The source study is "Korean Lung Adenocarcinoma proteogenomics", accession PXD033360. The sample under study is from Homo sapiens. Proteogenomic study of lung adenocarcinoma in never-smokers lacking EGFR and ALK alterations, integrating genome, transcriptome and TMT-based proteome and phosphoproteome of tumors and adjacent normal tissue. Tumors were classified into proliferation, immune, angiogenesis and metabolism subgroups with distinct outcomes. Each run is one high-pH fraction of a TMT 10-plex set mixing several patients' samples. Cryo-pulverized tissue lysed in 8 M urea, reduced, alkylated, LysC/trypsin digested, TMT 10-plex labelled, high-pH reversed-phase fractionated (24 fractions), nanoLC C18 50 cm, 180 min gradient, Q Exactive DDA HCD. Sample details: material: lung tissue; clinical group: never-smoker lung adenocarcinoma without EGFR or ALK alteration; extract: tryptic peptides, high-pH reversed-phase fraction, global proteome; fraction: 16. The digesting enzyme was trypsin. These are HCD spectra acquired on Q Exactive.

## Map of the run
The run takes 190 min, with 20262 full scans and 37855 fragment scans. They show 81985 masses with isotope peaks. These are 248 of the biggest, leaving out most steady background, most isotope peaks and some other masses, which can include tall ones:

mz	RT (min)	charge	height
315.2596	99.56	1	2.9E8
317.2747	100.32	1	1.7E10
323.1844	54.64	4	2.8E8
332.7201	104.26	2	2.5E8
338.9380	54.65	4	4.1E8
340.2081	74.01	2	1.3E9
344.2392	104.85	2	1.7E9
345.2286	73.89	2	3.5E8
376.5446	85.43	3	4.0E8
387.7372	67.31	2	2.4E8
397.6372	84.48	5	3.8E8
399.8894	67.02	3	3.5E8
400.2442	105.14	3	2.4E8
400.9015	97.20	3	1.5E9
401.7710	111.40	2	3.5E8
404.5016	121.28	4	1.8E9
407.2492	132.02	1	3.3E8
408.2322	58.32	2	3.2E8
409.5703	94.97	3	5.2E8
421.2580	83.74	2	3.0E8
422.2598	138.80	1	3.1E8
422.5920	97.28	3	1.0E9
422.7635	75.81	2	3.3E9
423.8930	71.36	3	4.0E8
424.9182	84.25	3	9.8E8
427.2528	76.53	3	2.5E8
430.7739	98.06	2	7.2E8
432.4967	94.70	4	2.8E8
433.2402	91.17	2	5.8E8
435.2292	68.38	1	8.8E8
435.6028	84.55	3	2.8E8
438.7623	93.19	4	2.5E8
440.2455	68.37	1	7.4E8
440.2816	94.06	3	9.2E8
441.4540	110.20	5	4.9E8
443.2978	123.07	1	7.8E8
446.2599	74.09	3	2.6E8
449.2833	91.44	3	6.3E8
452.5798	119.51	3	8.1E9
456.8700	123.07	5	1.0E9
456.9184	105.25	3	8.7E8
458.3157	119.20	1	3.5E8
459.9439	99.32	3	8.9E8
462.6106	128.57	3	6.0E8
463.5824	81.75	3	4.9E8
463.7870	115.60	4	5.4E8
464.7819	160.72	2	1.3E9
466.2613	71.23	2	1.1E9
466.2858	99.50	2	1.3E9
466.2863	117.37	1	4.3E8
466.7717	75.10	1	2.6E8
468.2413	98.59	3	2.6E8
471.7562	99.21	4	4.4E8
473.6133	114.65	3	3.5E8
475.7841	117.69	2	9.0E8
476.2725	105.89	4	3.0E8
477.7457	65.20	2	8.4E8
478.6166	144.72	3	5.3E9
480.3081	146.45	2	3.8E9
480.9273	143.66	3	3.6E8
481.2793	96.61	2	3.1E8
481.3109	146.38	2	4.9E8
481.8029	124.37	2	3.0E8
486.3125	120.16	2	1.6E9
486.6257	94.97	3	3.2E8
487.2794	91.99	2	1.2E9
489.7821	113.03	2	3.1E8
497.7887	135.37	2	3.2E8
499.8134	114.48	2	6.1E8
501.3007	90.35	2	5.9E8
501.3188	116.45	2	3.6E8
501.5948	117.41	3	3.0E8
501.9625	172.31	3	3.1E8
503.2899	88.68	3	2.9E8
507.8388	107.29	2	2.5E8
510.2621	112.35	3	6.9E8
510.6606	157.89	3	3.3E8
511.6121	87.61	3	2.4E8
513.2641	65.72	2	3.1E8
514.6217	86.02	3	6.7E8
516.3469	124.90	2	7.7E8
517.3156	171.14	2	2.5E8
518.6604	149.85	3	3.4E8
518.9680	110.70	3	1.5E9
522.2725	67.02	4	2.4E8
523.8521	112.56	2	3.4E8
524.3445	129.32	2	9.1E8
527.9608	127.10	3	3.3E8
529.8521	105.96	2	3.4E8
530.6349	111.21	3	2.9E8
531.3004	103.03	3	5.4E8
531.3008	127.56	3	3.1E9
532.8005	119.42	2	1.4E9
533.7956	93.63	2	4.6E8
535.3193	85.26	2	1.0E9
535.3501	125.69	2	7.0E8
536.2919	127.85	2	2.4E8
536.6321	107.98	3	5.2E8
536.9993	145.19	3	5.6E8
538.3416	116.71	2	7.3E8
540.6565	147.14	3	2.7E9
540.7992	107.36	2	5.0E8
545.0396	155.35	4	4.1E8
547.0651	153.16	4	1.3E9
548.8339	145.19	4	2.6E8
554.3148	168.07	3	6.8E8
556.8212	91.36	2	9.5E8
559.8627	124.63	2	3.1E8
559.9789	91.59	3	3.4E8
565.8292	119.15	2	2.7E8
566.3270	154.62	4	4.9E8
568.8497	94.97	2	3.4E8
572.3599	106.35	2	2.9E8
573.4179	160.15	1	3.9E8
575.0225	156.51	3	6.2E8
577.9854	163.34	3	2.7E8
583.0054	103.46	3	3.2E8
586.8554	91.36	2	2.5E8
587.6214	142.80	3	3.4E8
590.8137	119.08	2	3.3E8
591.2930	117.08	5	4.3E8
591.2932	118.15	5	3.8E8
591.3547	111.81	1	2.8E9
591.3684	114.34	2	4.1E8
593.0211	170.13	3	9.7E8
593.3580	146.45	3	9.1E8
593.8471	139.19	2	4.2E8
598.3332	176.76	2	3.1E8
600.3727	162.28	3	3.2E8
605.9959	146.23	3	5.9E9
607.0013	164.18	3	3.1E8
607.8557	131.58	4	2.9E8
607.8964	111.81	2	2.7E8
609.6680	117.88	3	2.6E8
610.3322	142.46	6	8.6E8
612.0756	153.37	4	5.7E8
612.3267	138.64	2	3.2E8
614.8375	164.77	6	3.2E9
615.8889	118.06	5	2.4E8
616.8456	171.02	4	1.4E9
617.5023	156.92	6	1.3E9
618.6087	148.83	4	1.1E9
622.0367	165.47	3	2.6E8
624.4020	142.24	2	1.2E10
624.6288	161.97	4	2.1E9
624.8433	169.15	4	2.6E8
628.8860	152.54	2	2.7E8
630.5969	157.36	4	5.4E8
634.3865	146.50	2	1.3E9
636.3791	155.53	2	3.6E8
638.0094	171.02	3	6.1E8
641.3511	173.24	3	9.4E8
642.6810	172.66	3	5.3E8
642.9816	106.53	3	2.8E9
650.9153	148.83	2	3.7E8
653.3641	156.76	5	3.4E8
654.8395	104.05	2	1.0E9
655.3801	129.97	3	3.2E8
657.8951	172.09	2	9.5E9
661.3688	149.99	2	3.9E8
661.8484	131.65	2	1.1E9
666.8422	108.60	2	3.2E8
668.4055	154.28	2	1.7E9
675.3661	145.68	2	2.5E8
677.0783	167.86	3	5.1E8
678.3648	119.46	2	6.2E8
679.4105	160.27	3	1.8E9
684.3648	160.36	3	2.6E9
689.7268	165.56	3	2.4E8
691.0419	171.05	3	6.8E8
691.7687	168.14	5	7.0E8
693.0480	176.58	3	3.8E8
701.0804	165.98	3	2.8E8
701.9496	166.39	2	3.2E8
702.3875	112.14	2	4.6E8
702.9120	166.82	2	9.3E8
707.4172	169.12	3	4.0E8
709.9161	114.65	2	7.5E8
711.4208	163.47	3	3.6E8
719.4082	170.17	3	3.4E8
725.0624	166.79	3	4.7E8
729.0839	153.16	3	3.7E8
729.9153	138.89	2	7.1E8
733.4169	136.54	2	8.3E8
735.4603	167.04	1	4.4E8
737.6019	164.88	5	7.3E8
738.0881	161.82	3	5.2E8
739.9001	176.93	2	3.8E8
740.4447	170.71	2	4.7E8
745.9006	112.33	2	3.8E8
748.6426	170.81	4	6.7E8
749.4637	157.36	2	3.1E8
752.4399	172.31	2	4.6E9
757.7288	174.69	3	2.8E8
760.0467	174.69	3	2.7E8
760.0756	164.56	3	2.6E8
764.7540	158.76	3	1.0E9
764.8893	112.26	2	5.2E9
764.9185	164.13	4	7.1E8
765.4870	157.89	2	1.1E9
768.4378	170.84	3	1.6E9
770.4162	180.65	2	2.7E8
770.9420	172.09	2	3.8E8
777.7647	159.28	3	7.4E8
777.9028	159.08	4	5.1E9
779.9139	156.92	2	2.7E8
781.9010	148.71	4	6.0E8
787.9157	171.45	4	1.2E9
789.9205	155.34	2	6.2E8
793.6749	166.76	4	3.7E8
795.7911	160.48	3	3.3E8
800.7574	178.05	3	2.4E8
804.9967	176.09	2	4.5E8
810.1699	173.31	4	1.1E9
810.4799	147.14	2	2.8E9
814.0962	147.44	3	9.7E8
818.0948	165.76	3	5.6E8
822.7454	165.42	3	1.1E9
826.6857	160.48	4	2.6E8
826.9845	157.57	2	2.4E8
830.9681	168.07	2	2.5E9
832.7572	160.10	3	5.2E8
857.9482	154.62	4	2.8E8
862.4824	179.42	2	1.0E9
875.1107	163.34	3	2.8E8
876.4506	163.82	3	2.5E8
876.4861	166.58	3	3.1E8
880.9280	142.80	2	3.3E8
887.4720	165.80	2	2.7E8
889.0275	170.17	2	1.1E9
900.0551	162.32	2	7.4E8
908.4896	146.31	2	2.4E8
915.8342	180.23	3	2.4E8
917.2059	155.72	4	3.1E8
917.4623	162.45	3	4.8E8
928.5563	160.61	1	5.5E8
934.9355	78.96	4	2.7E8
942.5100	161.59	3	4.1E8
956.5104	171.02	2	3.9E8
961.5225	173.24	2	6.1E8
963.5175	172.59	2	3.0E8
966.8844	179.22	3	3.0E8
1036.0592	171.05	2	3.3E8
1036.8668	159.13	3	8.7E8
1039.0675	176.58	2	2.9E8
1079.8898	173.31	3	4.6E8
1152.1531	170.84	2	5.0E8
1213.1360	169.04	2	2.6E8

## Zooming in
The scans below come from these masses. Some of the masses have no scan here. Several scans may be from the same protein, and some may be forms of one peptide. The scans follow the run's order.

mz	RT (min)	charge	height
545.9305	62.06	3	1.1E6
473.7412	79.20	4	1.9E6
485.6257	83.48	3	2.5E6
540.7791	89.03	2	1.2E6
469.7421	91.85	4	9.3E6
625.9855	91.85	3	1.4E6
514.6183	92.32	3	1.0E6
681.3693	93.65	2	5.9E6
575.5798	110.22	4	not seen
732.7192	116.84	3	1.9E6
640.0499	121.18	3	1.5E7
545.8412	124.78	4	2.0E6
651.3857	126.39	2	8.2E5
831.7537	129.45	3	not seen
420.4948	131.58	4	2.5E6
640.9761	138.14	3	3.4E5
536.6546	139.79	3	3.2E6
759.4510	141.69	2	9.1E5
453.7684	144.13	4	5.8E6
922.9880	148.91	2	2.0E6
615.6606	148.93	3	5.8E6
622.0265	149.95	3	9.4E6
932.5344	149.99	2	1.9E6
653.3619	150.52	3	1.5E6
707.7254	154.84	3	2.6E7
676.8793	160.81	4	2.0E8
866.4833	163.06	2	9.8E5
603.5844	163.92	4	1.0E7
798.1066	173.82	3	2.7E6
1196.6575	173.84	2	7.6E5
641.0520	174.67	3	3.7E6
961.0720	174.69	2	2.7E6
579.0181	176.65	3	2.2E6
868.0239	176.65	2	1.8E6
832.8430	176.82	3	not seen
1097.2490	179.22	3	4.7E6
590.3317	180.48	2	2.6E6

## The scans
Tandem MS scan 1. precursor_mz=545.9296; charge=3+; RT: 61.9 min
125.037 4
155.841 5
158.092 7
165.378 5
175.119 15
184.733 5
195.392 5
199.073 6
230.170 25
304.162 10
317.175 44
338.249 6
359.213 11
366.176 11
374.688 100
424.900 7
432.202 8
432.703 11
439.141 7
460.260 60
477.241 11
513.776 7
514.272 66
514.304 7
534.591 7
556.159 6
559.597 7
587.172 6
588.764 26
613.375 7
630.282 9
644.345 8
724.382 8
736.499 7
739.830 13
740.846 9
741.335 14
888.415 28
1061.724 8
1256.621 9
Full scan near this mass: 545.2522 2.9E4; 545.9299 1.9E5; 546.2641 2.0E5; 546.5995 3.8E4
What it could be:
1) (tmt)-ETPSEDDRSQSR (confidence 99%)
Protein: Brefeldin A-inhibited guanine nucleotide-exchange protein 3 (ARFGEF3, Q5TH69)
Fragment ions: 158.092 y1-NH3 | 175.119 y1 | 230.170 intact tag | 317.175 y5^2 | 359.213 b1 | 366.176 y6-NH3^2 | 374.688 y6^2 | 432.202 y7^2 | 460.260 b2 | 477.241 y4 | 588.764 y10^2 | 630.282 y11-H2O^2 | 644.345 b4 | 888.415 b6

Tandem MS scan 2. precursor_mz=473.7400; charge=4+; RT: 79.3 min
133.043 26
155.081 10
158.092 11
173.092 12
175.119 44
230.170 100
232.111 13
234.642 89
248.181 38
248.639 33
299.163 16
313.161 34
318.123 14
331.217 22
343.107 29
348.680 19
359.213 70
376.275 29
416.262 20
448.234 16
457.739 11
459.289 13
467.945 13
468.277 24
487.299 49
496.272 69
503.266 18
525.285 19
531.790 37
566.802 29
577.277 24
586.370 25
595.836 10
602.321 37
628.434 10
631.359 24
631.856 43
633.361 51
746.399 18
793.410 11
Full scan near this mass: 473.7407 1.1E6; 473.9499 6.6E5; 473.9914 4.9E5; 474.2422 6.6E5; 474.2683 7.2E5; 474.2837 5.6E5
What it could be:
1) (tmt)-EHEAM(ox)K(tmt)DELC(cam)R (confidence 99%)
Protein: Microfibrillar-associated protein 5 (MFAP5, Q13361)
Fragment ions: 133.043 immonium C(cam) | 158.092 y1-NH3 | 175.119 y1 | 230.170 intact tag | 248.639 b2^2 | 313.161 b3^2 | 318.123 y2-NH3 | 331.217 a1 | 348.680 b4^2 | 359.213 b1 | 448.234 y3 | 457.739 precursor-CH4SO^4 | 468.277 a2 | 496.272 b2 | 525.285 y6^2 | 577.277 y4

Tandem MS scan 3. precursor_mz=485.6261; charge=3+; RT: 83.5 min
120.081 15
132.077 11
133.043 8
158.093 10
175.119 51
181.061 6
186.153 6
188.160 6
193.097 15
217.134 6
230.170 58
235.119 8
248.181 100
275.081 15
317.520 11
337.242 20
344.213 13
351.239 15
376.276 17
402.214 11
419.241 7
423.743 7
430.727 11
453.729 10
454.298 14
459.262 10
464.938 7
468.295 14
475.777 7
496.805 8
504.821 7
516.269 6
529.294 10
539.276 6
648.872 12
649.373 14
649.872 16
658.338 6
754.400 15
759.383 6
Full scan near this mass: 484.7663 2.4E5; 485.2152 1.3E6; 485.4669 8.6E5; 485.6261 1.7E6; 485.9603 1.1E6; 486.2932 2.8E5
What it could be:
1) (tmt)-NK(tmt)PHTPFR (confidence 99%)
Protein: Kinesin-like protein KIF2A (KIF2A, O00139) (or a close relative)
Fragment ions: 120.081 immonium F | 158.093 y1-NH3 | 175.119 y1 | 230.170 intact tag | 344.213 b1 | 351.239 b2^2 | 402.214 y3-NH3 | 419.241 y3 | 468.295 b4^2 | 754.400 y6

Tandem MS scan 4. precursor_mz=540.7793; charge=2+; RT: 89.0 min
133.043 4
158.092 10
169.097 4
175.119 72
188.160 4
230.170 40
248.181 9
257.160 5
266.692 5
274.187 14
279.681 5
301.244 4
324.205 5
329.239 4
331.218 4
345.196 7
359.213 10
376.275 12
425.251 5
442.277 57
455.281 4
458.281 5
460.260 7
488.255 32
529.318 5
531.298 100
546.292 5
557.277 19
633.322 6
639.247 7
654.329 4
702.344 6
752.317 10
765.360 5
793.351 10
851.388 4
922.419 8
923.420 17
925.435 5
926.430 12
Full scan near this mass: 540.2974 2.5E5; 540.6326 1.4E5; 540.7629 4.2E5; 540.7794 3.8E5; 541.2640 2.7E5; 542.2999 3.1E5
What it could be:
1) (tmt)-VGC(cam)SC(cam)IR (confidence 98%)
Protein: Brefeldin A-inhibited guanine nucleotide-exchange protein 3 (ARFGEF3, Q5TH69)
Fragment ions: 133.043 immonium C(cam) | 158.092 y1-NH3 | 175.119 y1 | 230.170 intact tag | 301.244 a1 | 329.239 b1 | 546.292 b3 | 633.322 b4 | 752.317 y6 | 765.360 a5 | 793.351 b5

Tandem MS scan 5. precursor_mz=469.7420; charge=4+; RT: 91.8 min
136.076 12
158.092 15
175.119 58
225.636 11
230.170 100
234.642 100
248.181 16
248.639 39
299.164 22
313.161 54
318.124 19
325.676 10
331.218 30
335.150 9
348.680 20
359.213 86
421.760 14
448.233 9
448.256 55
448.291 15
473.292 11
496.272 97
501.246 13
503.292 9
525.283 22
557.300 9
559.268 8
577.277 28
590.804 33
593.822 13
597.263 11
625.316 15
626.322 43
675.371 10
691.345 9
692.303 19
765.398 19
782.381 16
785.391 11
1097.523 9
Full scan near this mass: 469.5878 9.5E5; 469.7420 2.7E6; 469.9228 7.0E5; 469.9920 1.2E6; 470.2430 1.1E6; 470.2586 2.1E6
Relative to scan 2, this peptide measures about 15.99 Da lighter. The peaks in common include scan 2's b2, b2^2, b3^2, b4^2, y1, y3, y4 and y6^2.
What it could be:
1) (tmt)-EHEAMK(tmt)DELC(cam)R (confidence 99%)
Protein: Microfibrillar-associated protein 5 (MFAP5, Q13361)
Fragment ions: 158.092 y1-NH3 | 175.119 y1 | 230.170 intact tag | 248.639 b2^2 | 313.161 b3^2 | 318.124 y2-NH3 | 331.218 a1 | 335.150 y2 | 348.680 b4^2 | 359.213 b1 | 448.233 y3 | 473.292 int(K(tmt)D) | 496.272 b2 | 525.283 y6^2 | 559.268 y4-H2O | 577.277 y4 | 590.804 y7^2 | 625.316 b3 | 626.322 y8^2 | 675.371 int(AMK(tmt)D) | 692.303 y5

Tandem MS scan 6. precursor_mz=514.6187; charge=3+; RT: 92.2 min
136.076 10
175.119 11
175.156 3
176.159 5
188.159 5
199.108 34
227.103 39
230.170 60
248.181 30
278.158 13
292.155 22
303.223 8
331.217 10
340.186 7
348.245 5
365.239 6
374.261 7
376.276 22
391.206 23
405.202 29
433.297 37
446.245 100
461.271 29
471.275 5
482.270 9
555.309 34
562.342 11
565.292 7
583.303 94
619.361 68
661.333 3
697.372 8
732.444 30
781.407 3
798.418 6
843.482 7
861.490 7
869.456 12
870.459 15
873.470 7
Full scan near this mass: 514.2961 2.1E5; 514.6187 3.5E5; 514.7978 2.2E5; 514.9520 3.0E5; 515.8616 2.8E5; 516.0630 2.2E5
What it could be: not identified

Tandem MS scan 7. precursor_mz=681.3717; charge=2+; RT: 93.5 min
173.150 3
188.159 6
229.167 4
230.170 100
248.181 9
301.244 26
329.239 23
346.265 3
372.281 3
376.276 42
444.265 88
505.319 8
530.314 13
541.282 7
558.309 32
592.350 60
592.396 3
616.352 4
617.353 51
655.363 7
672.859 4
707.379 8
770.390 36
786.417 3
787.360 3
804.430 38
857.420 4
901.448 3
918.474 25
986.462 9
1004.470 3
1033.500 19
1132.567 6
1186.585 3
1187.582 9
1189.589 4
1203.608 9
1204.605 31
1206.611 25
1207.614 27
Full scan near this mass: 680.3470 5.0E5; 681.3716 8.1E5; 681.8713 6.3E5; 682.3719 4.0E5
What it could be:
1) (tmt)-VDNPDSEK(tmt) (confidence 99%)
Protein: Nucleoporin p54 (NUP54, Q7Z3B4)
Fragment ions: 230.170 intact tag | 301.244 a1 | 329.239 b1 | 376.276 y1 | 444.265 b2 | 505.319 y2 | 530.314 a3 | 541.282 b3-NH3 | 558.309 b3 | 592.350 y3 | 655.363 b4 | 672.859 precursor-NH3^2 | 707.379 y4 | 770.390 b5 | 786.417 y5-H2O | 804.430 y5 | 857.420 b6 | 901.448 y6-NH3 | 918.474 y6 | 986.462 b7 | 1033.500 y7

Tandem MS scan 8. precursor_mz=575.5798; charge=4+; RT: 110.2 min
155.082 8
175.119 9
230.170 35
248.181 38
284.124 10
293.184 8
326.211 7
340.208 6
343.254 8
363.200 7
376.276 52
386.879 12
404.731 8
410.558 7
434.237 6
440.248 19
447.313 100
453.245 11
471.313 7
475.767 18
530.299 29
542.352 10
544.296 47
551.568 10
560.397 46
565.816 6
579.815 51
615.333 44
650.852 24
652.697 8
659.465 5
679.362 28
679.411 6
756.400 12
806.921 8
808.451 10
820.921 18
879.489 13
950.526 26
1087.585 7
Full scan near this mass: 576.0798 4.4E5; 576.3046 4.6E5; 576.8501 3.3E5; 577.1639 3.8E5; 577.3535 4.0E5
What it could be:
1) (tmt)-LQAHEAAHAAAGPGEVLAK(tmt) (confidence 99%)
Protein: Zinc finger protein 574 (ZNF574, Q6ZN55)
Fragment ions: 155.082 int(GP) | 230.170 intact tag | 284.124 int(PGE) | 340.208 b4^2 | 343.254 b1 | 363.200 b8^3 | 376.276 y1 | 386.879 b9^3 | 404.731 b5^2 | 410.558 b10^3 | 434.237 b11^3 | 440.248 b6^2 | 447.313 y2 | 453.245 b12^3 | 471.313 b2 | 475.767 b7^2 | 542.352 b3 | 544.296 b8^2 | 560.397 y3 | 579.815 b9^2 | 615.333 b10^2 | 650.852 b11^2 | 659.465 y4 | 679.362 b12^2 | 679.411 b4 | 756.400 b14^2 | 808.451 b5 | 820.921 b15^2 | 879.489 b6 | 950.526 b7 | 1087.585 b8

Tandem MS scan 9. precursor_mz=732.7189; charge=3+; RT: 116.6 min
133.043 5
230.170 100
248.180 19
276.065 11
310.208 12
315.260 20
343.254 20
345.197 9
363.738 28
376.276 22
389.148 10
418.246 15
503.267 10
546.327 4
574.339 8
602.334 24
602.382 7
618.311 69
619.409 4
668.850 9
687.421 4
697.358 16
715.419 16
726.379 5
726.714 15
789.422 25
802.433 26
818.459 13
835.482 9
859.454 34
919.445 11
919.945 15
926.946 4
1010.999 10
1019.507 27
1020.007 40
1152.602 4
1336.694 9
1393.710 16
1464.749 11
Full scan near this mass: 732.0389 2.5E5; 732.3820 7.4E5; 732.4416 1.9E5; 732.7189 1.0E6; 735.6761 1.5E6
What it could be:
1) (tmt)-LC(cam)DLAGPSSTESESRK(tmt) via the M+1 peak (confidence 99%)
Protein: Brefeldin A-inhibited guanine nucleotide-exchange protein 3 (ARFGEF3, Q5TH69)
Fragment ions: 133.043 immonium C(cam) | 230.170 intact tag | 276.065 int(C(cam)D) | 310.208 y3^2 | 315.260 a1 | 343.254 b1 | 376.276 y1 | 389.148 int(C(cam)DL) | 418.246 y5^2 | 602.382 y3-NH3 | 618.311 b3 | 619.409 y3 | 668.850 y10^2 | 697.358 y11^2 | 726.379 precursor-H2O^3 | 726.714 precursor-NH3^3 | 789.422 y13^2 | 802.433 b5 | 818.459 y5-NH3 | 835.482 y5 | 859.454 b6 | 926.946 y15^2 | 1152.602 y8 | 1336.694 y10 | 1393.710 y11 | 1464.749 y12

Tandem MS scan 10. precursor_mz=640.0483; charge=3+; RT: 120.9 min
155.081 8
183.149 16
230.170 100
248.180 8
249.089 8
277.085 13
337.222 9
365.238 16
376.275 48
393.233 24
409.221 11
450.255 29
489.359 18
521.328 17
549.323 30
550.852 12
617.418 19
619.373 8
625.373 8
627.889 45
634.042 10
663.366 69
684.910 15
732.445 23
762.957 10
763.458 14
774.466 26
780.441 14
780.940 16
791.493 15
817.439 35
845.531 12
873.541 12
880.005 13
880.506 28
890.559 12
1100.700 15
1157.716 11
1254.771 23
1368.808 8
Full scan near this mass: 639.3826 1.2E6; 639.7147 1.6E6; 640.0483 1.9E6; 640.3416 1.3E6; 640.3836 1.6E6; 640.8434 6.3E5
What it could be:
1) (tmt)-YGVNPGPIVGTTRK(tmt) via the M+1 peak (confidence 99%)
Protein: Lamina-associated polypeptide 2, isoforms beta/gamma (TMPO, P42167)
Fragment ions: 155.081 int(PG) | 230.170 intact tag | 365.238 a1 | 376.275 y1 | 393.233 b1 | 450.255 b2 | 521.328 a3 | 549.323 b3 | 550.852 y8^2 | 619.373 y10-NH3^2 | 627.889 y10^2 | 634.042 precursor-NH3^3 | 663.366 b4 | 684.910 y11^2 | 762.957 y13^2 | 763.458 y13^2 iso1 | 774.466 y5-NH3 | 791.493 y5 | 817.439 b6 | 873.541 y6-NH3 | 890.559 y6 | 1100.700 y8 | 1157.716 y9 | 1254.771 y10 | 1368.808 y11

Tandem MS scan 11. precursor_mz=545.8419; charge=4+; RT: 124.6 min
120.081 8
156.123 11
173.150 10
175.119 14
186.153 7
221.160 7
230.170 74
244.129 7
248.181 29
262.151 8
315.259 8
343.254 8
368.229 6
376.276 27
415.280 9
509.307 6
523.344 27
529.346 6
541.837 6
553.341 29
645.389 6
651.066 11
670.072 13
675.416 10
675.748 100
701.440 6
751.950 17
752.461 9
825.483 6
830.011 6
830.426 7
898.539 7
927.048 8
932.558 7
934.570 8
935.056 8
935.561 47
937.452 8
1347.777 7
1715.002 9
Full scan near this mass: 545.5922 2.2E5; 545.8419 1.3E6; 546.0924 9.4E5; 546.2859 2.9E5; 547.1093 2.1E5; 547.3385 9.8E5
What it could be:
1) (tmt)-IK(tmt)EIK(tmt)ENDFK(tmt) (confidence 90%)
Protein: Asporin (ASPN, Q9BXN1)
Fragment ions: 120.081 immonium F | 230.170 intact tag | 315.259 a1 | 343.254 b1 | 376.276 y1 | 415.280 b3^2 | 523.344 y2 | 553.341 b8^3

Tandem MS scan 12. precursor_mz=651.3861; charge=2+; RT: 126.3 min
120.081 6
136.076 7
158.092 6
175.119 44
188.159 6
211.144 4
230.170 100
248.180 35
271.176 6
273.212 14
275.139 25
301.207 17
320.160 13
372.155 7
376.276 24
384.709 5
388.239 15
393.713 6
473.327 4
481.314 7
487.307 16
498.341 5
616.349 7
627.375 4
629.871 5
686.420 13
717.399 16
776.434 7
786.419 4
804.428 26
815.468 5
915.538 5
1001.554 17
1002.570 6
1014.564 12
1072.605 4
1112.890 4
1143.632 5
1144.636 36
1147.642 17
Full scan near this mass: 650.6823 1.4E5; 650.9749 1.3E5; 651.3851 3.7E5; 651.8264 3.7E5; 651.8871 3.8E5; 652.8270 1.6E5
What it could be:
1) (tmt)-ASVETSPLLR (confidence 99%)
Protein: Diphosphomevalonate decarboxylase (MVD, P53602)
Fragment ions: 158.092 y1-NH3 | 175.119 y1 | 211.144 int(PL) | 230.170 intact tag | 271.176 y2-NH3 | 273.212 a1 | 301.207 b1 | 388.239 b2 | 481.314 y4-NH3 | 487.307 b3 | 498.341 y4 | 616.349 b4 | 686.420 y6 | 717.399 b5 | 776.434 a6 | 786.419 b6-H2O | 804.428 b6 | 815.468 y7 | 1001.554 y9 | 1014.564 b8

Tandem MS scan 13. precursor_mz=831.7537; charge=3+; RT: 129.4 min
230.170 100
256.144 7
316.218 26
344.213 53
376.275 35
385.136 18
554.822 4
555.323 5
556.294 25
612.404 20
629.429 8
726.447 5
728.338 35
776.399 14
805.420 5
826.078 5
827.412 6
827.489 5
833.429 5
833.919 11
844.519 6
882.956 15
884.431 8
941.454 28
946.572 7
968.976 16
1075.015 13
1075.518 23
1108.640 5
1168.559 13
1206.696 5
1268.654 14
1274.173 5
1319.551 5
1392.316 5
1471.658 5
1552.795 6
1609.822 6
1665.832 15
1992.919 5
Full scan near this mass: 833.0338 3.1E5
What it could be:
1) (tmt)-NPDGDVGGPWC(cam)YTTNPRK(tmt) via the M+1 peak (confidence 99%)
Protein: Plasminogen (PLG, P00747)
Fragment ions: 230.170 intact tag | 316.218 a1 | 344.213 b1 | 376.275 y1 | 385.136 int(PDGD) | 554.822 y7^2 | 555.323 y7^2 iso1 | 556.294 b3 | 612.404 y3-NH3 | 629.429 y3 | 726.447 y4-NH3 | 728.338 b5 | 776.399 y10^2 | 827.412 b6 | 827.489 y5-NH3 | 833.429 y12^2 | 844.519 y5 | 882.956 y13^2 | 884.431 b7 | 941.454 b8 | 968.976 y15^2 | 1075.015 y17^2 | 1075.518 y17^2 iso1 | 1108.640 y7 | 1268.654 y8 | 1665.832 y12

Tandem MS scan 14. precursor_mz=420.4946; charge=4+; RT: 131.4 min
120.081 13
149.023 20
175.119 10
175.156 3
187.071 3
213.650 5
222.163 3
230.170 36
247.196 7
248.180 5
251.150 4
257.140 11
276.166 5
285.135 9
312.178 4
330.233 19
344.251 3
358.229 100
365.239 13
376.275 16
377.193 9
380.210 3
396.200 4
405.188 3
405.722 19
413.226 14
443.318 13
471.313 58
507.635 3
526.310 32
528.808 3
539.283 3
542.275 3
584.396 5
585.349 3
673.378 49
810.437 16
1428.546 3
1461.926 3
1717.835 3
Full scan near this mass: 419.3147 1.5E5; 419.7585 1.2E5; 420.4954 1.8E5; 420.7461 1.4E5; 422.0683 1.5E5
What it could be:
1) (tmt)-QILEGVHFLHTR (confidence 99%)
Protein: Serine/threonine-protein kinase 17A (STK17A, Q9UEE5)
Fragment ions: 120.081 immonium F | 175.119 y1 | 187.071 int(EG) | 230.170 intact tag | 251.150 int(LH) | 257.140 int(HF-CO) | 276.166 y2 | 285.135 int(HF) | 330.233 a1 | 358.229 b1 | 396.200 y3-NH3 | 405.722 y6^2 | 413.226 y3 | 443.318 a2 | 471.313 b2 | 526.310 y4 | 539.283 y9-H2O^2 | 584.396 b3 | 673.378 y5 | 810.437 y6

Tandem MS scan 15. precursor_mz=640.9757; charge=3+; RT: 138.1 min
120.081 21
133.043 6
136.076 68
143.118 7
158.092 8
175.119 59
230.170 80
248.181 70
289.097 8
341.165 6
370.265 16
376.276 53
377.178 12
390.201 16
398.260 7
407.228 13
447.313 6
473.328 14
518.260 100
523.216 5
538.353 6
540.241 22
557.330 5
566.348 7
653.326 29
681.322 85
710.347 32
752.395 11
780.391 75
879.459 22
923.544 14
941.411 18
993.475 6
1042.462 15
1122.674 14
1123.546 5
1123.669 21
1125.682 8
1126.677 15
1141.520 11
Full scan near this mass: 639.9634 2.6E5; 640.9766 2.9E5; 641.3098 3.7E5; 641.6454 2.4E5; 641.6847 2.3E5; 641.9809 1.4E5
What it could be:
1) (tmt)-C(cam)QYVVTC(cam)AGLYSDR (confidence 99%)
Protein: L-2-hydroxyglutarate dehydrogenase, mitochondrial (L2HGDH, Q9H9P8)
Fragment ions: 133.043 immonium C(cam) | 136.076 immonium Y | 158.092 y1-NH3 | 175.119 y1 | 230.170 intact tag | 289.097 int(C(cam)AG) | 377.178 y3 | 390.201 b1 | 518.260 b2 | 523.216 y4-NH3 | 540.241 y4 | 653.326 y5 | 681.322 b3 | 710.347 y6 | 752.395 a4 | 780.391 b4 | 879.459 b5 | 941.411 y8 | 1042.462 y9 | 1141.520 y10

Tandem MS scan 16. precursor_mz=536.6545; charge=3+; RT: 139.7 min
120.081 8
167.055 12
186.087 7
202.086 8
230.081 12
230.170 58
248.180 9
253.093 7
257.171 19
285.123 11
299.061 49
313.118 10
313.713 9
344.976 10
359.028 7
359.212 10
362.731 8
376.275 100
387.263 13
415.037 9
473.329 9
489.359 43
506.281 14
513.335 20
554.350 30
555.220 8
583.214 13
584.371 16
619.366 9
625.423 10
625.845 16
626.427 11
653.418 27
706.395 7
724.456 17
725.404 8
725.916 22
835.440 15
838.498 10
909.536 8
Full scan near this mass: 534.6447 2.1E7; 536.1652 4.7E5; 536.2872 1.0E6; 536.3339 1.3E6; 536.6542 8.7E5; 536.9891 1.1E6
What it could be:
1) (tmt)-EFLSELQRK(tmt) (confidence 99%)
Protein: Septin-8 (SEPTIN8, Q92599)
Fragment ions: 120.081 immonium F | 230.170 intact tag | 359.212 b1 | 376.275 y1 | 387.263 y4^2 | 506.281 b2 | 619.366 b3 | 706.395 b4 | 835.440 b5

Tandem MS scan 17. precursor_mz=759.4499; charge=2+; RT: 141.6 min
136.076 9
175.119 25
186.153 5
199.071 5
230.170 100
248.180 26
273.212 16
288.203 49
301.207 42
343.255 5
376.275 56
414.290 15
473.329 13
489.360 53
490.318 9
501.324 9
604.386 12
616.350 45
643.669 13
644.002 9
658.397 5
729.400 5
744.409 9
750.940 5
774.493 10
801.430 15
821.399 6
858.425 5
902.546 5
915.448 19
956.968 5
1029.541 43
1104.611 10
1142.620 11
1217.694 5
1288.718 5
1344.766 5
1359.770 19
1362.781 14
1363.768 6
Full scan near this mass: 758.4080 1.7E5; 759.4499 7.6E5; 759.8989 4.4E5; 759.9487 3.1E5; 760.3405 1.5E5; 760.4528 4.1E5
What it could be:
1) (tmt)-ALSDQGLDIK(tmt) (confidence 99%)
Protein: Palladin (PALLD, Q8WX93)
Fragment ions: 230.170 intact tag | 273.212 a1 | 301.207 b1 | 376.275 y1 | 414.290 b2 | 473.329 a3 | 489.360 y2 | 501.324 b3 | 604.386 y3 | 616.350 b4 | 744.409 b5 | 750.940 precursor-NH3^2 | 774.493 y5 | 801.430 b6 | 902.546 y6 | 1029.541 b8 | 1104.611 y8 | 1142.620 b9 | 1217.694 y9

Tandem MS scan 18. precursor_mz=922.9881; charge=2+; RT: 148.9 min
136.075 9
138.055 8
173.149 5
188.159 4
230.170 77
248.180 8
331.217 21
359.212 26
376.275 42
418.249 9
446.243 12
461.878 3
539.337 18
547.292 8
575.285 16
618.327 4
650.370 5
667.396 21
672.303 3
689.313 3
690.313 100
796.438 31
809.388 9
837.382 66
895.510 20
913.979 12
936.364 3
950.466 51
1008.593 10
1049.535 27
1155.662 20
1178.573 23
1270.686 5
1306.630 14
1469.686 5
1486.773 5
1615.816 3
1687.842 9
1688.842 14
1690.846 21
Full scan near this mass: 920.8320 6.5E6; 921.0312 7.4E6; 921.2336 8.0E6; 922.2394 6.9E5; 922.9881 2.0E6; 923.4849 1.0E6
What it could be:
1) (tmt)-ESEDFIVEQYK(tmt) (confidence 99%)
Protein: DNA replication licensing factor MCM6 (MCM6, Q14566)
Fragment ions: 136.075 immonium Y | 230.170 intact tag | 331.217 a1 | 359.212 b1 | 376.275 y1 | 418.249 a2 | 446.243 b2 | 539.337 y2 | 547.292 a3 | 575.285 b3 | 650.370 y3-NH3 | 667.396 y3 | 672.303 b4-H2O | 690.313 b4 | 796.438 y4 | 809.388 a5 | 837.382 b5 | 895.510 y5 | 913.979 precursor-H2O^2 | 950.466 b6 | 1008.593 y6 | 1049.535 b7 | 1155.662 y7 | 1178.573 b8 | 1270.686 y8 | 1306.630 b9 | 1469.686 b10 | 1486.773 y10

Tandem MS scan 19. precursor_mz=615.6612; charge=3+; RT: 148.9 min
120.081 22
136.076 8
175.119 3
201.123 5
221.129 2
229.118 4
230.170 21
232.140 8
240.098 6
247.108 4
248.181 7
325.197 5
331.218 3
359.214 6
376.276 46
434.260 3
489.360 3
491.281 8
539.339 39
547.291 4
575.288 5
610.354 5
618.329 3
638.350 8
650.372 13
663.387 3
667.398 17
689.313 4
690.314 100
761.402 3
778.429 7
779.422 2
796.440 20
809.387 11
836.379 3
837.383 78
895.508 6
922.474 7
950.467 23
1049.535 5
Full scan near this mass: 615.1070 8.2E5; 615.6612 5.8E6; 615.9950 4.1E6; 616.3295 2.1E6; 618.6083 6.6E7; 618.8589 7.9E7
Same neutral mass as scan 18, in a different charge state and at about the same time. Shared peaks include that scan's b5, b6, b7, y1, y2, y3, y4 and y5.
What it could be:
1) (tmt)-ESEDFIVEQYK(tmt) (confidence 99%)
Protein: DNA replication licensing factor MCM6 (MCM6, Q14566)
Fragment ions: 120.081 immonium F | 136.076 immonium Y | 201.123 int(VE-CO) | 229.118 int(VE) | 230.170 intact tag | 331.218 a1 | 359.214 b1 | 376.276 y1 | 539.339 y2 | 547.291 a3 | 575.288 b3 | 650.372 y3-NH3 | 667.398 y3 | 690.314 b4 | 778.429 y4-H2O | 796.440 y4 | 809.387 a5 | 837.383 b5 | 895.508 y5 | 922.474 a6 | 950.467 b6 | 1049.535 b7

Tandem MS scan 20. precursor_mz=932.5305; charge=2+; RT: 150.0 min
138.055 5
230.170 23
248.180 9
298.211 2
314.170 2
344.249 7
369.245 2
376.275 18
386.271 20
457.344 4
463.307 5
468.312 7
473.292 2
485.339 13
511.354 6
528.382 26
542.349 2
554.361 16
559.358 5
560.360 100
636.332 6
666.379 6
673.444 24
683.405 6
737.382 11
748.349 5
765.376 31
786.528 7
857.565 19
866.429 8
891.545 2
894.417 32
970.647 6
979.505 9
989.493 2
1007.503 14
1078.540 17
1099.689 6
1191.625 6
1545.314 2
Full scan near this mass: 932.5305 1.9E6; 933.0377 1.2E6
What it could be:
1) (tmt)-RVC(triox)EEIAIIPSK(tmt) (confidence 90%)
Protein: Small ribosomal subunit protein eS17 (RPS17, P08708)
Fragment ions: 230.170 intact tag | 298.211 int(IAI) | 314.170 int(EIA) | 376.275 y1 | 386.271 b1 | 457.344 a2 | 463.307 y2 | 468.312 b2-NH3 | 485.339 b2 | 542.349 y3-H2O | 560.360 y3 | 636.332 b3 | 673.444 y4 | 737.382 a4 | 748.349 b4-NH3 | 765.376 b4 | 786.528 y5 | 857.565 y6 | 894.417 b5 | 970.647 y7 | 979.505 a6 | 989.493 b6-H2O | 1007.503 b6 | 1078.540 b7 | 1099.689 y8 | 1191.625 b8

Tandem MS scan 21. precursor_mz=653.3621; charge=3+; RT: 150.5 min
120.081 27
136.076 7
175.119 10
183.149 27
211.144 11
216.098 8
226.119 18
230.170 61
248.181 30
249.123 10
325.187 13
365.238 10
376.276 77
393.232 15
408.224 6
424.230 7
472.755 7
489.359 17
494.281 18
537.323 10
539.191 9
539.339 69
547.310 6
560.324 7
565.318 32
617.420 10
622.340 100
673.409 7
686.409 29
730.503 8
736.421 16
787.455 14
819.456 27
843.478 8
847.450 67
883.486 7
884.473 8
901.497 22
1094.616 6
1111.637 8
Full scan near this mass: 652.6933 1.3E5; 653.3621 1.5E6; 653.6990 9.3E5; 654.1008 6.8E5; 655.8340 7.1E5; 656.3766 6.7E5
What it could be:
1) (tmt)-YTAGPQPLNTFYK(tmt) (confidence 99%)
Protein: Acetyl-coenzyme A transporter 1 (SLC33A1, O00400)
Fragment ions: 120.081 immonium F | 136.076 immonium Y | 183.149 int(PL-CO) | 211.144 int(PL) | 216.098 int(NT) | 226.119 int(PQ) | 230.170 intact tag | 249.123 int(TF) | 325.187 int(PLN) | 365.238 a1 | 376.276 y1 | 393.232 b1 | 494.281 b2 | 537.323 a3 | 539.339 y2 | 547.310 b3-H2O | 565.318 b3 | 622.340 b4 | 686.409 y3 | 787.455 y4 | 819.456 a6 | 847.450 b6 | 883.486 y5-H2O | 884.473 y5-NH3 | 901.497 y5 | 1094.616 y7-NH3 | 1111.637 y7

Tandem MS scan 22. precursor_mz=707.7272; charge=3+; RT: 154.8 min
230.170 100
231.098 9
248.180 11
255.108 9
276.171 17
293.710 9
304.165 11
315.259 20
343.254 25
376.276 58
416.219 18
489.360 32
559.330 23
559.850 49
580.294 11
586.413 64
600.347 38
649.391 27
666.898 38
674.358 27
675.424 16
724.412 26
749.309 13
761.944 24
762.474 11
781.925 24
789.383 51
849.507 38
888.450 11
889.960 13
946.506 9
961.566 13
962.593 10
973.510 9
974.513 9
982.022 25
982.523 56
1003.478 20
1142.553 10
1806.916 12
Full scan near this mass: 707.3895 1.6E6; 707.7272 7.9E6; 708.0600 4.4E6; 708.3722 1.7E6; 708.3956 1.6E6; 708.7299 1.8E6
What it could be:
1) (tmt)-ITDDDVDRISLC(cam)LK(tmt) (confidence 99%)
Protein: Coatomer subunit beta (COPB1, P53618)
Fragment ions: 230.170 intact tag | 315.259 a1 | 343.254 b1 | 376.276 y1 | 489.360 y2 | 559.330 b3 | 559.850 y7^2 | 580.294 b8^2 | 649.391 y3 | 666.898 y9^2 | 674.358 b4 | 724.412 y10^2 | 762.474 y4 | 781.925 y11^2 | 789.383 b5 | 849.507 y5 | 888.450 b6 | 889.960 y13^2 | 962.593 y6 | 1003.478 b7 | 1142.553 b8-NH3

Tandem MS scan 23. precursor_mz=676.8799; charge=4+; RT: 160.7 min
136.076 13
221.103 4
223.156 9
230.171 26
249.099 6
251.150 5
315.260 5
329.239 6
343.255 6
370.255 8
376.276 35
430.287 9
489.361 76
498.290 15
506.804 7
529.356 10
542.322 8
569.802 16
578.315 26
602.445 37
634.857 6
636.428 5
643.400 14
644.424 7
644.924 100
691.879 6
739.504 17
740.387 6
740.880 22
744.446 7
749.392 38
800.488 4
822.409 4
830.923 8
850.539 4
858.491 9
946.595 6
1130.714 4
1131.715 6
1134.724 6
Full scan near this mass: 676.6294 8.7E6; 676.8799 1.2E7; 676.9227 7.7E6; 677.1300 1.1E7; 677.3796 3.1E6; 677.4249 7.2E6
What it could be:
1) (tmt)-VTVNTNM(ox)VDLNDYLQHILK(tmt) (confidence 90%)
Protein: Coatomer subunit beta (COPB1, P53618)
Fragment ions: 136.076 immonium Y | 223.156 int(HI-CO) | 230.171 intact tag | 251.150 int(HI) | 329.239 b1 | 370.255 y4^2 | 376.276 y1 | 430.287 b2 | 489.361 y2 | 529.356 b3 | 602.445 y3 | 643.400 b4 | 739.504 y4 | 744.446 b5 | 850.539 y5-NH3 | 858.491 b6

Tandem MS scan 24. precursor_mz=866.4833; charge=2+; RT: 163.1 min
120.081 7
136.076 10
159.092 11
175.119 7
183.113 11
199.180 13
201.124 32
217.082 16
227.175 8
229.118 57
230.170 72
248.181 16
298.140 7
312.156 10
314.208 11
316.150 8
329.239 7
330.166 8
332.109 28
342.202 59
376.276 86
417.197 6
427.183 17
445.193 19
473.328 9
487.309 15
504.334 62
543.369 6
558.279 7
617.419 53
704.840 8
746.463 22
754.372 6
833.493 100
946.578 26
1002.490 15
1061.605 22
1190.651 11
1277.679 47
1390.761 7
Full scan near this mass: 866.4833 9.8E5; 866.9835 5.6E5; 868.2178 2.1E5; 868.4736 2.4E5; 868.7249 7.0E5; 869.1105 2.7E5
What it could be:
1) LDIISEDISELQK(tmt) (confidence 99%)
Protein: Nucleoporin p54 (NUP54, Q7Z3B4)
Fragment ions: 199.180 int(II-CO) | 201.124 a2 | 217.082 int(SE) | 227.175 int(II) | 229.118 b2 | 230.170 intact tag | 298.140 int(DIS-H2O) | 312.156 int(ISE-H2O) | 314.208 a3 | 316.150 int(DIS) | 330.166 int(ISE) | 332.109 int(SED) | 342.202 b3 | 376.276 y1 | 445.193 int(ISED) | 487.309 y2-NH3 | 504.334 y2 | 617.419 y3 | 746.463 y4 | 833.493 y5 | 946.578 y6 | 1061.605 y7 | 1190.651 y8 | 1277.679 y9 | 1390.761 y10

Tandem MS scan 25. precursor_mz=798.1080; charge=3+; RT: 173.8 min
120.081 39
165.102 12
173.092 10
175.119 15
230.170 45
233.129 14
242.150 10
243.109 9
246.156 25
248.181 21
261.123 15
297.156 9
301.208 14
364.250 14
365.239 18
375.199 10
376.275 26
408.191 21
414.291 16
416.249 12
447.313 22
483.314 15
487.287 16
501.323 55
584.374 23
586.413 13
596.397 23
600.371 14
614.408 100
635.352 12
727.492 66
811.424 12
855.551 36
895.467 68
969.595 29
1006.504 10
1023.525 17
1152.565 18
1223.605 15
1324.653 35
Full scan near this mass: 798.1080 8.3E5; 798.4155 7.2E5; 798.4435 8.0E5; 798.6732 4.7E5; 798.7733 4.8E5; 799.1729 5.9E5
What it could be:
1) (tmt)-ALSILQNVTAEQPYFIEAR (confidence 99%)
Protein: Tetratricopeptide repeat protein 21B (TTC21B, Q7Z4L5)
Fragment ions: 120.081 immonium F | 173.092 int(TA) | 175.119 y1 | 230.170 intact tag | 233.129 int(PY-CO) | 242.150 int(LQ) | 243.109 int(QN) | 246.156 y2 | 261.123 int(PY) | 301.208 b1 | 375.199 y3 | 408.191 int(PYF) | 414.291 b2 | 483.314 b3-H2O | 501.323 b3 | 586.413 a4 | 596.397 b4-H2O | 614.408 b4 | 635.352 y5 | 727.492 b5 | 855.551 b6 | 895.467 y7 | 969.595 b7 | 1006.504 y8-NH3 | 1023.525 y8 | 1152.565 y9 | 1223.605 y10 | 1324.653 y11

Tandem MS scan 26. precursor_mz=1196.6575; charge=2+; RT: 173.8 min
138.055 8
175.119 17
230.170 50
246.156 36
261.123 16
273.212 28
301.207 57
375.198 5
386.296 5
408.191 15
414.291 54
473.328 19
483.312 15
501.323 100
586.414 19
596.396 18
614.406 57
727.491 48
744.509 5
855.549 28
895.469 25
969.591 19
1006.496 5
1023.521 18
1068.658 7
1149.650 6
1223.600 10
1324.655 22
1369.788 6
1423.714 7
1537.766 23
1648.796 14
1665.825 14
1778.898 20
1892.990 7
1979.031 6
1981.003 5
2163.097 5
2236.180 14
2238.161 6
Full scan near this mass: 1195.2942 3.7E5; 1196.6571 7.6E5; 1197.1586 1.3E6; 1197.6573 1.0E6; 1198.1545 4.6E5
Same neutral mass as scan 25, at another charge and at about the same time. The peaks in common include that scan's b7, y1, y2, y3, y7, y8, y10 and y11.
What it could be:
1) (tmt)-ALSILQNVTAEQPYFIEAR (confidence 99%)
Protein: Tetratricopeptide repeat protein 21B (TTC21B, Q7Z4L5)
Fragment ions: 175.119 y1 | 230.170 intact tag | 246.156 y2 | 261.123 int(PY) | 273.212 a1 | 301.207 b1 | 375.198 y3 | 386.296 a2 | 408.191 int(PYF) | 414.291 b2 | 473.328 a3 | 483.312 b3-H2O | 501.323 b3 | 586.414 a4 | 596.396 b4-H2O | 614.406 b4 | 727.491 b5 | 855.549 b6 | 895.469 y7 | 969.591 b7 | 1006.496 y8-NH3 | 1023.521 y8 | 1068.658 b8 | 1223.600 y10 | 1324.655 y11 | 1369.788 b11 | 1423.714 y12 | 1537.766 y13 | 1648.796 y14-NH3 | 1665.825 y14 | 1778.898 y15 | 1979.031 y17

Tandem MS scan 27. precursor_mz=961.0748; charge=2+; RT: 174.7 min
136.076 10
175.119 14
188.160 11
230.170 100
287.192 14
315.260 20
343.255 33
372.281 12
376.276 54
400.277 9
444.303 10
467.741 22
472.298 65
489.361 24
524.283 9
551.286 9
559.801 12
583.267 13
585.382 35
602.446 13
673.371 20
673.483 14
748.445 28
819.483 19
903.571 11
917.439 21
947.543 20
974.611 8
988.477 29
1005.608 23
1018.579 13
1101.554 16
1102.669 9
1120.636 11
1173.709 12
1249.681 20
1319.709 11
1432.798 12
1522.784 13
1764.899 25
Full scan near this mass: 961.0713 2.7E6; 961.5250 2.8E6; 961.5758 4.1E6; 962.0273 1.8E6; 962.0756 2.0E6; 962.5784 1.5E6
What it could be:
1) (tmt)-LELYAQATEALLK(tmt) (confidence 99%)
Protein: Nondiscriminating glutamyl-tRNA synthetase EARS2, mitochondrial (EARS2, Q5JPH6)
Fragment ions: 136.076 immonium Y | 230.170 intact tag | 315.260 a1 | 343.255 b1 | 376.276 y1 | 444.303 a2 | 472.298 b2 | 489.361 y2 | 585.382 b3 | 602.446 y3 | 673.483 y4 | 748.445 b4 | 819.483 b5 | 903.571 y6 | 947.543 b6 | 974.611 y7 | 1018.579 b7 | 1102.669 y8 | 1173.709 y9 | 1319.709 b10 | 1432.798 b11
Looks chimeric with: (tmt)-GLGTDEDAIISVLAYR, charge 2, m/z 961.53; its peaks: 175.119 y1 | 400.277 b2 | 673.371 b5 | 917.439 b7 | 988.477 b8 | 1005.608 y9 | 1120.636 y10 | 1249.681 y11 | 1522.784 y14

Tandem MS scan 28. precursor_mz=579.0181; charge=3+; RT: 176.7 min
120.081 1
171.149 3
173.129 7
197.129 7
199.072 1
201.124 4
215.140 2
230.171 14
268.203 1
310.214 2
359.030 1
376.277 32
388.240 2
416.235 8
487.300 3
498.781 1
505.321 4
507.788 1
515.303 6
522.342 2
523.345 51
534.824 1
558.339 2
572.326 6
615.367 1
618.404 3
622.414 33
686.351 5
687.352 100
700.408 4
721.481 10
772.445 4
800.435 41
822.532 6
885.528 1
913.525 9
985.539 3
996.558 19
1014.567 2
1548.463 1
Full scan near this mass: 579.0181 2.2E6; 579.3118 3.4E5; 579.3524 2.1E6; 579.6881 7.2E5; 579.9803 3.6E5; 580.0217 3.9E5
What it could be:
1) (tmt)-GEVGDILTVVFK(tmt) (confidence 99%)
Protein: Hephaestin (HEPH, Q9BQS7)
Fragment ions: 120.081 immonium F | 173.129 int(TV-CO) | 197.129 int(LT-H2O) | 201.124 int(TV) | 215.140 int(LT) | 230.171 intact tag | 376.277 y1 | 388.240 a2 | 416.235 b2 | 515.303 b3 | 523.345 y2 | 572.326 b4 | 622.414 y3 | 687.352 b5 | 721.481 y4 | 772.445 a6 | 800.435 b6 | 822.532 y5 | 885.528 a7 | 913.525 b7 | 996.558 b8-H2O | 1014.567 b8

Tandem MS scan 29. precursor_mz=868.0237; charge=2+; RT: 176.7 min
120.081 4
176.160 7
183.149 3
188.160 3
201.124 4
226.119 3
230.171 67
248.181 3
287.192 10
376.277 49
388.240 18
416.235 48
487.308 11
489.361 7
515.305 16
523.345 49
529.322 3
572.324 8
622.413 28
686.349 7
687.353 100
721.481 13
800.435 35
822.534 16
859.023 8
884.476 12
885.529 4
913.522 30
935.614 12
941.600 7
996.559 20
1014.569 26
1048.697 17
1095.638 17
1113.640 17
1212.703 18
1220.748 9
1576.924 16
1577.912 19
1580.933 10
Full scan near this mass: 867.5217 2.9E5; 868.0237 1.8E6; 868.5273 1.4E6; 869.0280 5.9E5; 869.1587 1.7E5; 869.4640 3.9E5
The same neutral mass as scan 28, at another charge and at about the same time. The peaks in common include scan 28's b6, b7, b8, y1, y2, y3, y4 and y5.
What it could be:
1) (tmt)-GEVGDILTVVFK(tmt) (confidence 99%)
Protein: Hephaestin (HEPH, Q9BQS7)
Fragment ions: 120.081 immonium F | 201.124 int(TV) | 230.171 intact tag | 287.192 b1 | 376.277 y1 | 388.240 a2 | 416.235 b2 | 487.308 a3 | 515.305 b3 | 523.345 y2 | 572.324 b4 | 622.413 y3 | 687.353 b5 | 721.481 y4 | 800.435 b6 | 822.534 y5 | 859.023 precursor-H2O^2 | 885.529 a7 | 913.522 b7 | 935.614 y6 | 996.559 b8-H2O | 1014.569 b8 | 1048.697 y7 | 1095.638 b9-H2O | 1113.640 b9 | 1212.703 b10 | 1220.748 y9

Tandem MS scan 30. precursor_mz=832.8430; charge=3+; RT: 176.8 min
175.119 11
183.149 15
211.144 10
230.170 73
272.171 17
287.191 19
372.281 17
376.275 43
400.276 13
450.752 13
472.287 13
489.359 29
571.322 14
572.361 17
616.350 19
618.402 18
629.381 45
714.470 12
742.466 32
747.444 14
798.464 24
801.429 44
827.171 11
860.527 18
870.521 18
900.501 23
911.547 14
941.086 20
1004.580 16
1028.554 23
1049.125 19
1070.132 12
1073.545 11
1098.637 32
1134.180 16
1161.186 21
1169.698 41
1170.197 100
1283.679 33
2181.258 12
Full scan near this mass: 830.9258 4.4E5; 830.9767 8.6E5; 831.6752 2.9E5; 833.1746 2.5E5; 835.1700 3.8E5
What it could be:
1) (tmt)-GLSEGQVQLLLLRLEELK(tmt) (confidence 99%)
Protein: Brefeldin A-inhibited guanine nucleotide-exchange protein 3 (ARFGEF3, Q5TH69)
Fragment ions: 230.170 intact tag | 287.191 b1 | 372.281 a2 | 376.275 y1 | 400.276 b2 | 489.359 y2 | 616.350 b4 | 618.402 y3 | 747.444 y4 | 801.429 b6 | 827.171 precursor-NH3^3 | 860.527 y5 | 900.501 b7 | 941.086 y14^2 | 1004.580 b16^2 | 1028.554 b8 | 1049.125 y16^2

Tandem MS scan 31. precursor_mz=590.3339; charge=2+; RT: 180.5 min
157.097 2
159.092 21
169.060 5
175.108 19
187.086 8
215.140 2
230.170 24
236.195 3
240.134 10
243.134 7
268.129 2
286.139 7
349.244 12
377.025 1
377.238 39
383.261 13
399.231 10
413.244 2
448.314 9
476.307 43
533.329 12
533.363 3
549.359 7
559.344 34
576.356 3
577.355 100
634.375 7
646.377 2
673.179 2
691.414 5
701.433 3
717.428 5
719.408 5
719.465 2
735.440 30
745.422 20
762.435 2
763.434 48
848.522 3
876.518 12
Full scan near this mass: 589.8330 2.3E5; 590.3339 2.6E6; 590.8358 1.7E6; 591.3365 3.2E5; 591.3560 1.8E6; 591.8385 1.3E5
What it could be:
1) (tmt)-FVTWIEGV (confidence 99%)
Protein: Plasminogen (PLG, P00747)
Fragment ions: 157.097 y2-H2O | 159.092 immonium W | 175.108 y2 | 215.140 int(IE-CO) | 230.170 intact tag | 243.134 int(IE) | 286.139 y3-H2O | 349.244 a1 | 377.238 b1 | 448.314 a2 | 476.307 b2 | 549.359 a3 | 559.344 b3-H2O | 577.355 b3 | 735.440 a4 | 745.422 b4-H2O | 763.434 b4 | 848.522 a5 | 876.518 b5

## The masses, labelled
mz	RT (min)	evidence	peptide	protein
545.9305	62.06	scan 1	(tmt)-ETPSEDDRSQSR	ARFGEF3
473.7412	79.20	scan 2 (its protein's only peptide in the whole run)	(tmt)-EHEAM(ox)K(tmt)DELC(cam)R	MFAP5 (rests on one peptide)
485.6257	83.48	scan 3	(tmt)-NK(tmt)PHTPFR	KIF2A (or a close relative)
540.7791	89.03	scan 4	(tmt)-VGC(cam)SC(cam)IR	ARFGEF3
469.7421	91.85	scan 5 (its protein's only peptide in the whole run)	(tmt)-EHEAMK(tmt)DELC(cam)R	MFAP5 (rests on one peptide)
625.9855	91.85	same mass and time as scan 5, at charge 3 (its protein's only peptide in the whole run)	(tmt)-EHEAMK(tmt)DELC(cam)R	MFAP5 (rests on one peptide)
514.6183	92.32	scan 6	unassigned	-
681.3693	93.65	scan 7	(tmt)-VDNPDSEK(tmt)	NUP54
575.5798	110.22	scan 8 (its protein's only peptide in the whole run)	(tmt)-LQAHEAAHAAAGPGEVLAK(tmt)	ZNF574 (rests on one peptide)
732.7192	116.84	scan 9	(tmt)-LC(cam)DLAGPSSTESESRK(tmt) via the M+1 peak	ARFGEF3
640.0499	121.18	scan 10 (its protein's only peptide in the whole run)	(tmt)-YGVNPGPIVGTTRK(tmt) via the M+1 peak	TMPO (rests on one peptide)
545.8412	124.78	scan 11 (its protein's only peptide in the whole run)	(tmt)-IK(tmt)EIK(tmt)ENDFK(tmt)	ASPN (rests on one peptide)
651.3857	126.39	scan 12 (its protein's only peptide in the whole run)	(tmt)-ASVETSPLLR	MVD (rests on one peptide)
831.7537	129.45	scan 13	(tmt)-NPDGDVGGPWC(cam)YTTNPRK(tmt) via the M+1 peak	PLG
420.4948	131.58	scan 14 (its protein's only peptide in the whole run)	(tmt)-QILEGVHFLHTR	STK17A (rests on one peptide)
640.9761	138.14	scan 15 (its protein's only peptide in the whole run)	(tmt)-C(cam)QYVVTC(cam)AGLYSDR	L2HGDH (rests on one peptide)
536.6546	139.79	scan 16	(tmt)-EFLSELQRK(tmt)	SEPTIN8
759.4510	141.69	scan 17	(tmt)-ALSDQGLDIK(tmt)	PALLD
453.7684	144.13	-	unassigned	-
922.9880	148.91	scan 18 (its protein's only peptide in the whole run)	(tmt)-ESEDFIVEQYK(tmt)	MCM6 (rests on one peptide)
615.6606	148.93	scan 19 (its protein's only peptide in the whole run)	(tmt)-ESEDFIVEQYK(tmt)	MCM6 (rests on one peptide)
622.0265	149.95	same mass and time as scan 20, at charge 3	(tmt)-RVC(triox)EEIAIIPSK(tmt)	RPS17
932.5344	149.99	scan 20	(tmt)-RVC(triox)EEIAIIPSK(tmt)	RPS17
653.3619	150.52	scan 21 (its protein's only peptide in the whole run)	(tmt)-YTAGPQPLNTFYK(tmt)	SLC33A1 (rests on one peptide)
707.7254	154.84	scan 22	(tmt)-ITDDDVDRISLC(cam)LK(tmt)	COPB1
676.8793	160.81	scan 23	(tmt)-VTVNTNM(ox)VDLNDYLQHILK(tmt)	COPB1
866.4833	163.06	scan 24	LDIISEDISELQK(tmt)	NUP54
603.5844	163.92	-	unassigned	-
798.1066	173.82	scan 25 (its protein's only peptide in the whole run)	(tmt)-ALSILQNVTAEQPYFIEAR	TTC21B (rests on one peptide)
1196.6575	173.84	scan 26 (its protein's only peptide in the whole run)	(tmt)-ALSILQNVTAEQPYFIEAR	TTC21B (rests on one peptide)
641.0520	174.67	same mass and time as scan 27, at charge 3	(tmt)-LELYAQATEALLK(tmt)	EARS2
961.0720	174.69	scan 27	(tmt)-LELYAQATEALLK(tmt)	EARS2
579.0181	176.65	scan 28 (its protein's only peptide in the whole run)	(tmt)-GEVGDILTVVFK(tmt)	HEPH (rests on one peptide)
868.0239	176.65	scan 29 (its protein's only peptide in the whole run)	(tmt)-GEVGDILTVVFK(tmt)	HEPH (rests on one peptide)
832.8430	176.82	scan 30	(tmt)-GLSEGQVQLLLLRLEELK(tmt)	ARFGEF3
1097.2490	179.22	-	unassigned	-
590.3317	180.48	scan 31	(tmt)-FVTWIEGV	PLG

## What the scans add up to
- Scans 1, 4, 9 and 30: 4 peptides of Brefeldin A-inhibited guanine nucleotide-exchange protein 3 (ARFGEF3, Q5TH69). These scans cover residues 376-391, 445-462, 1583-1589 and 1959-1970 of its 2177 residues.
- Scans 7 and 24: 2 peptides of Nucleoporin p54 (NUP54, Q7Z3B4). These scans cover residues 314-321 and 351-363 of its 507 residues.
- Scans 13 and 31: 2 peptides of Plasminogen (PLG, P00747). These scans cover residues 533-550 and 799-806 of its 810 residues.
- Scans 22 and 23: 2 peptides of Coatomer subunit beta (COPB1, P53618). These scans cover residues 605-618 and 853-871 of its 953 residues.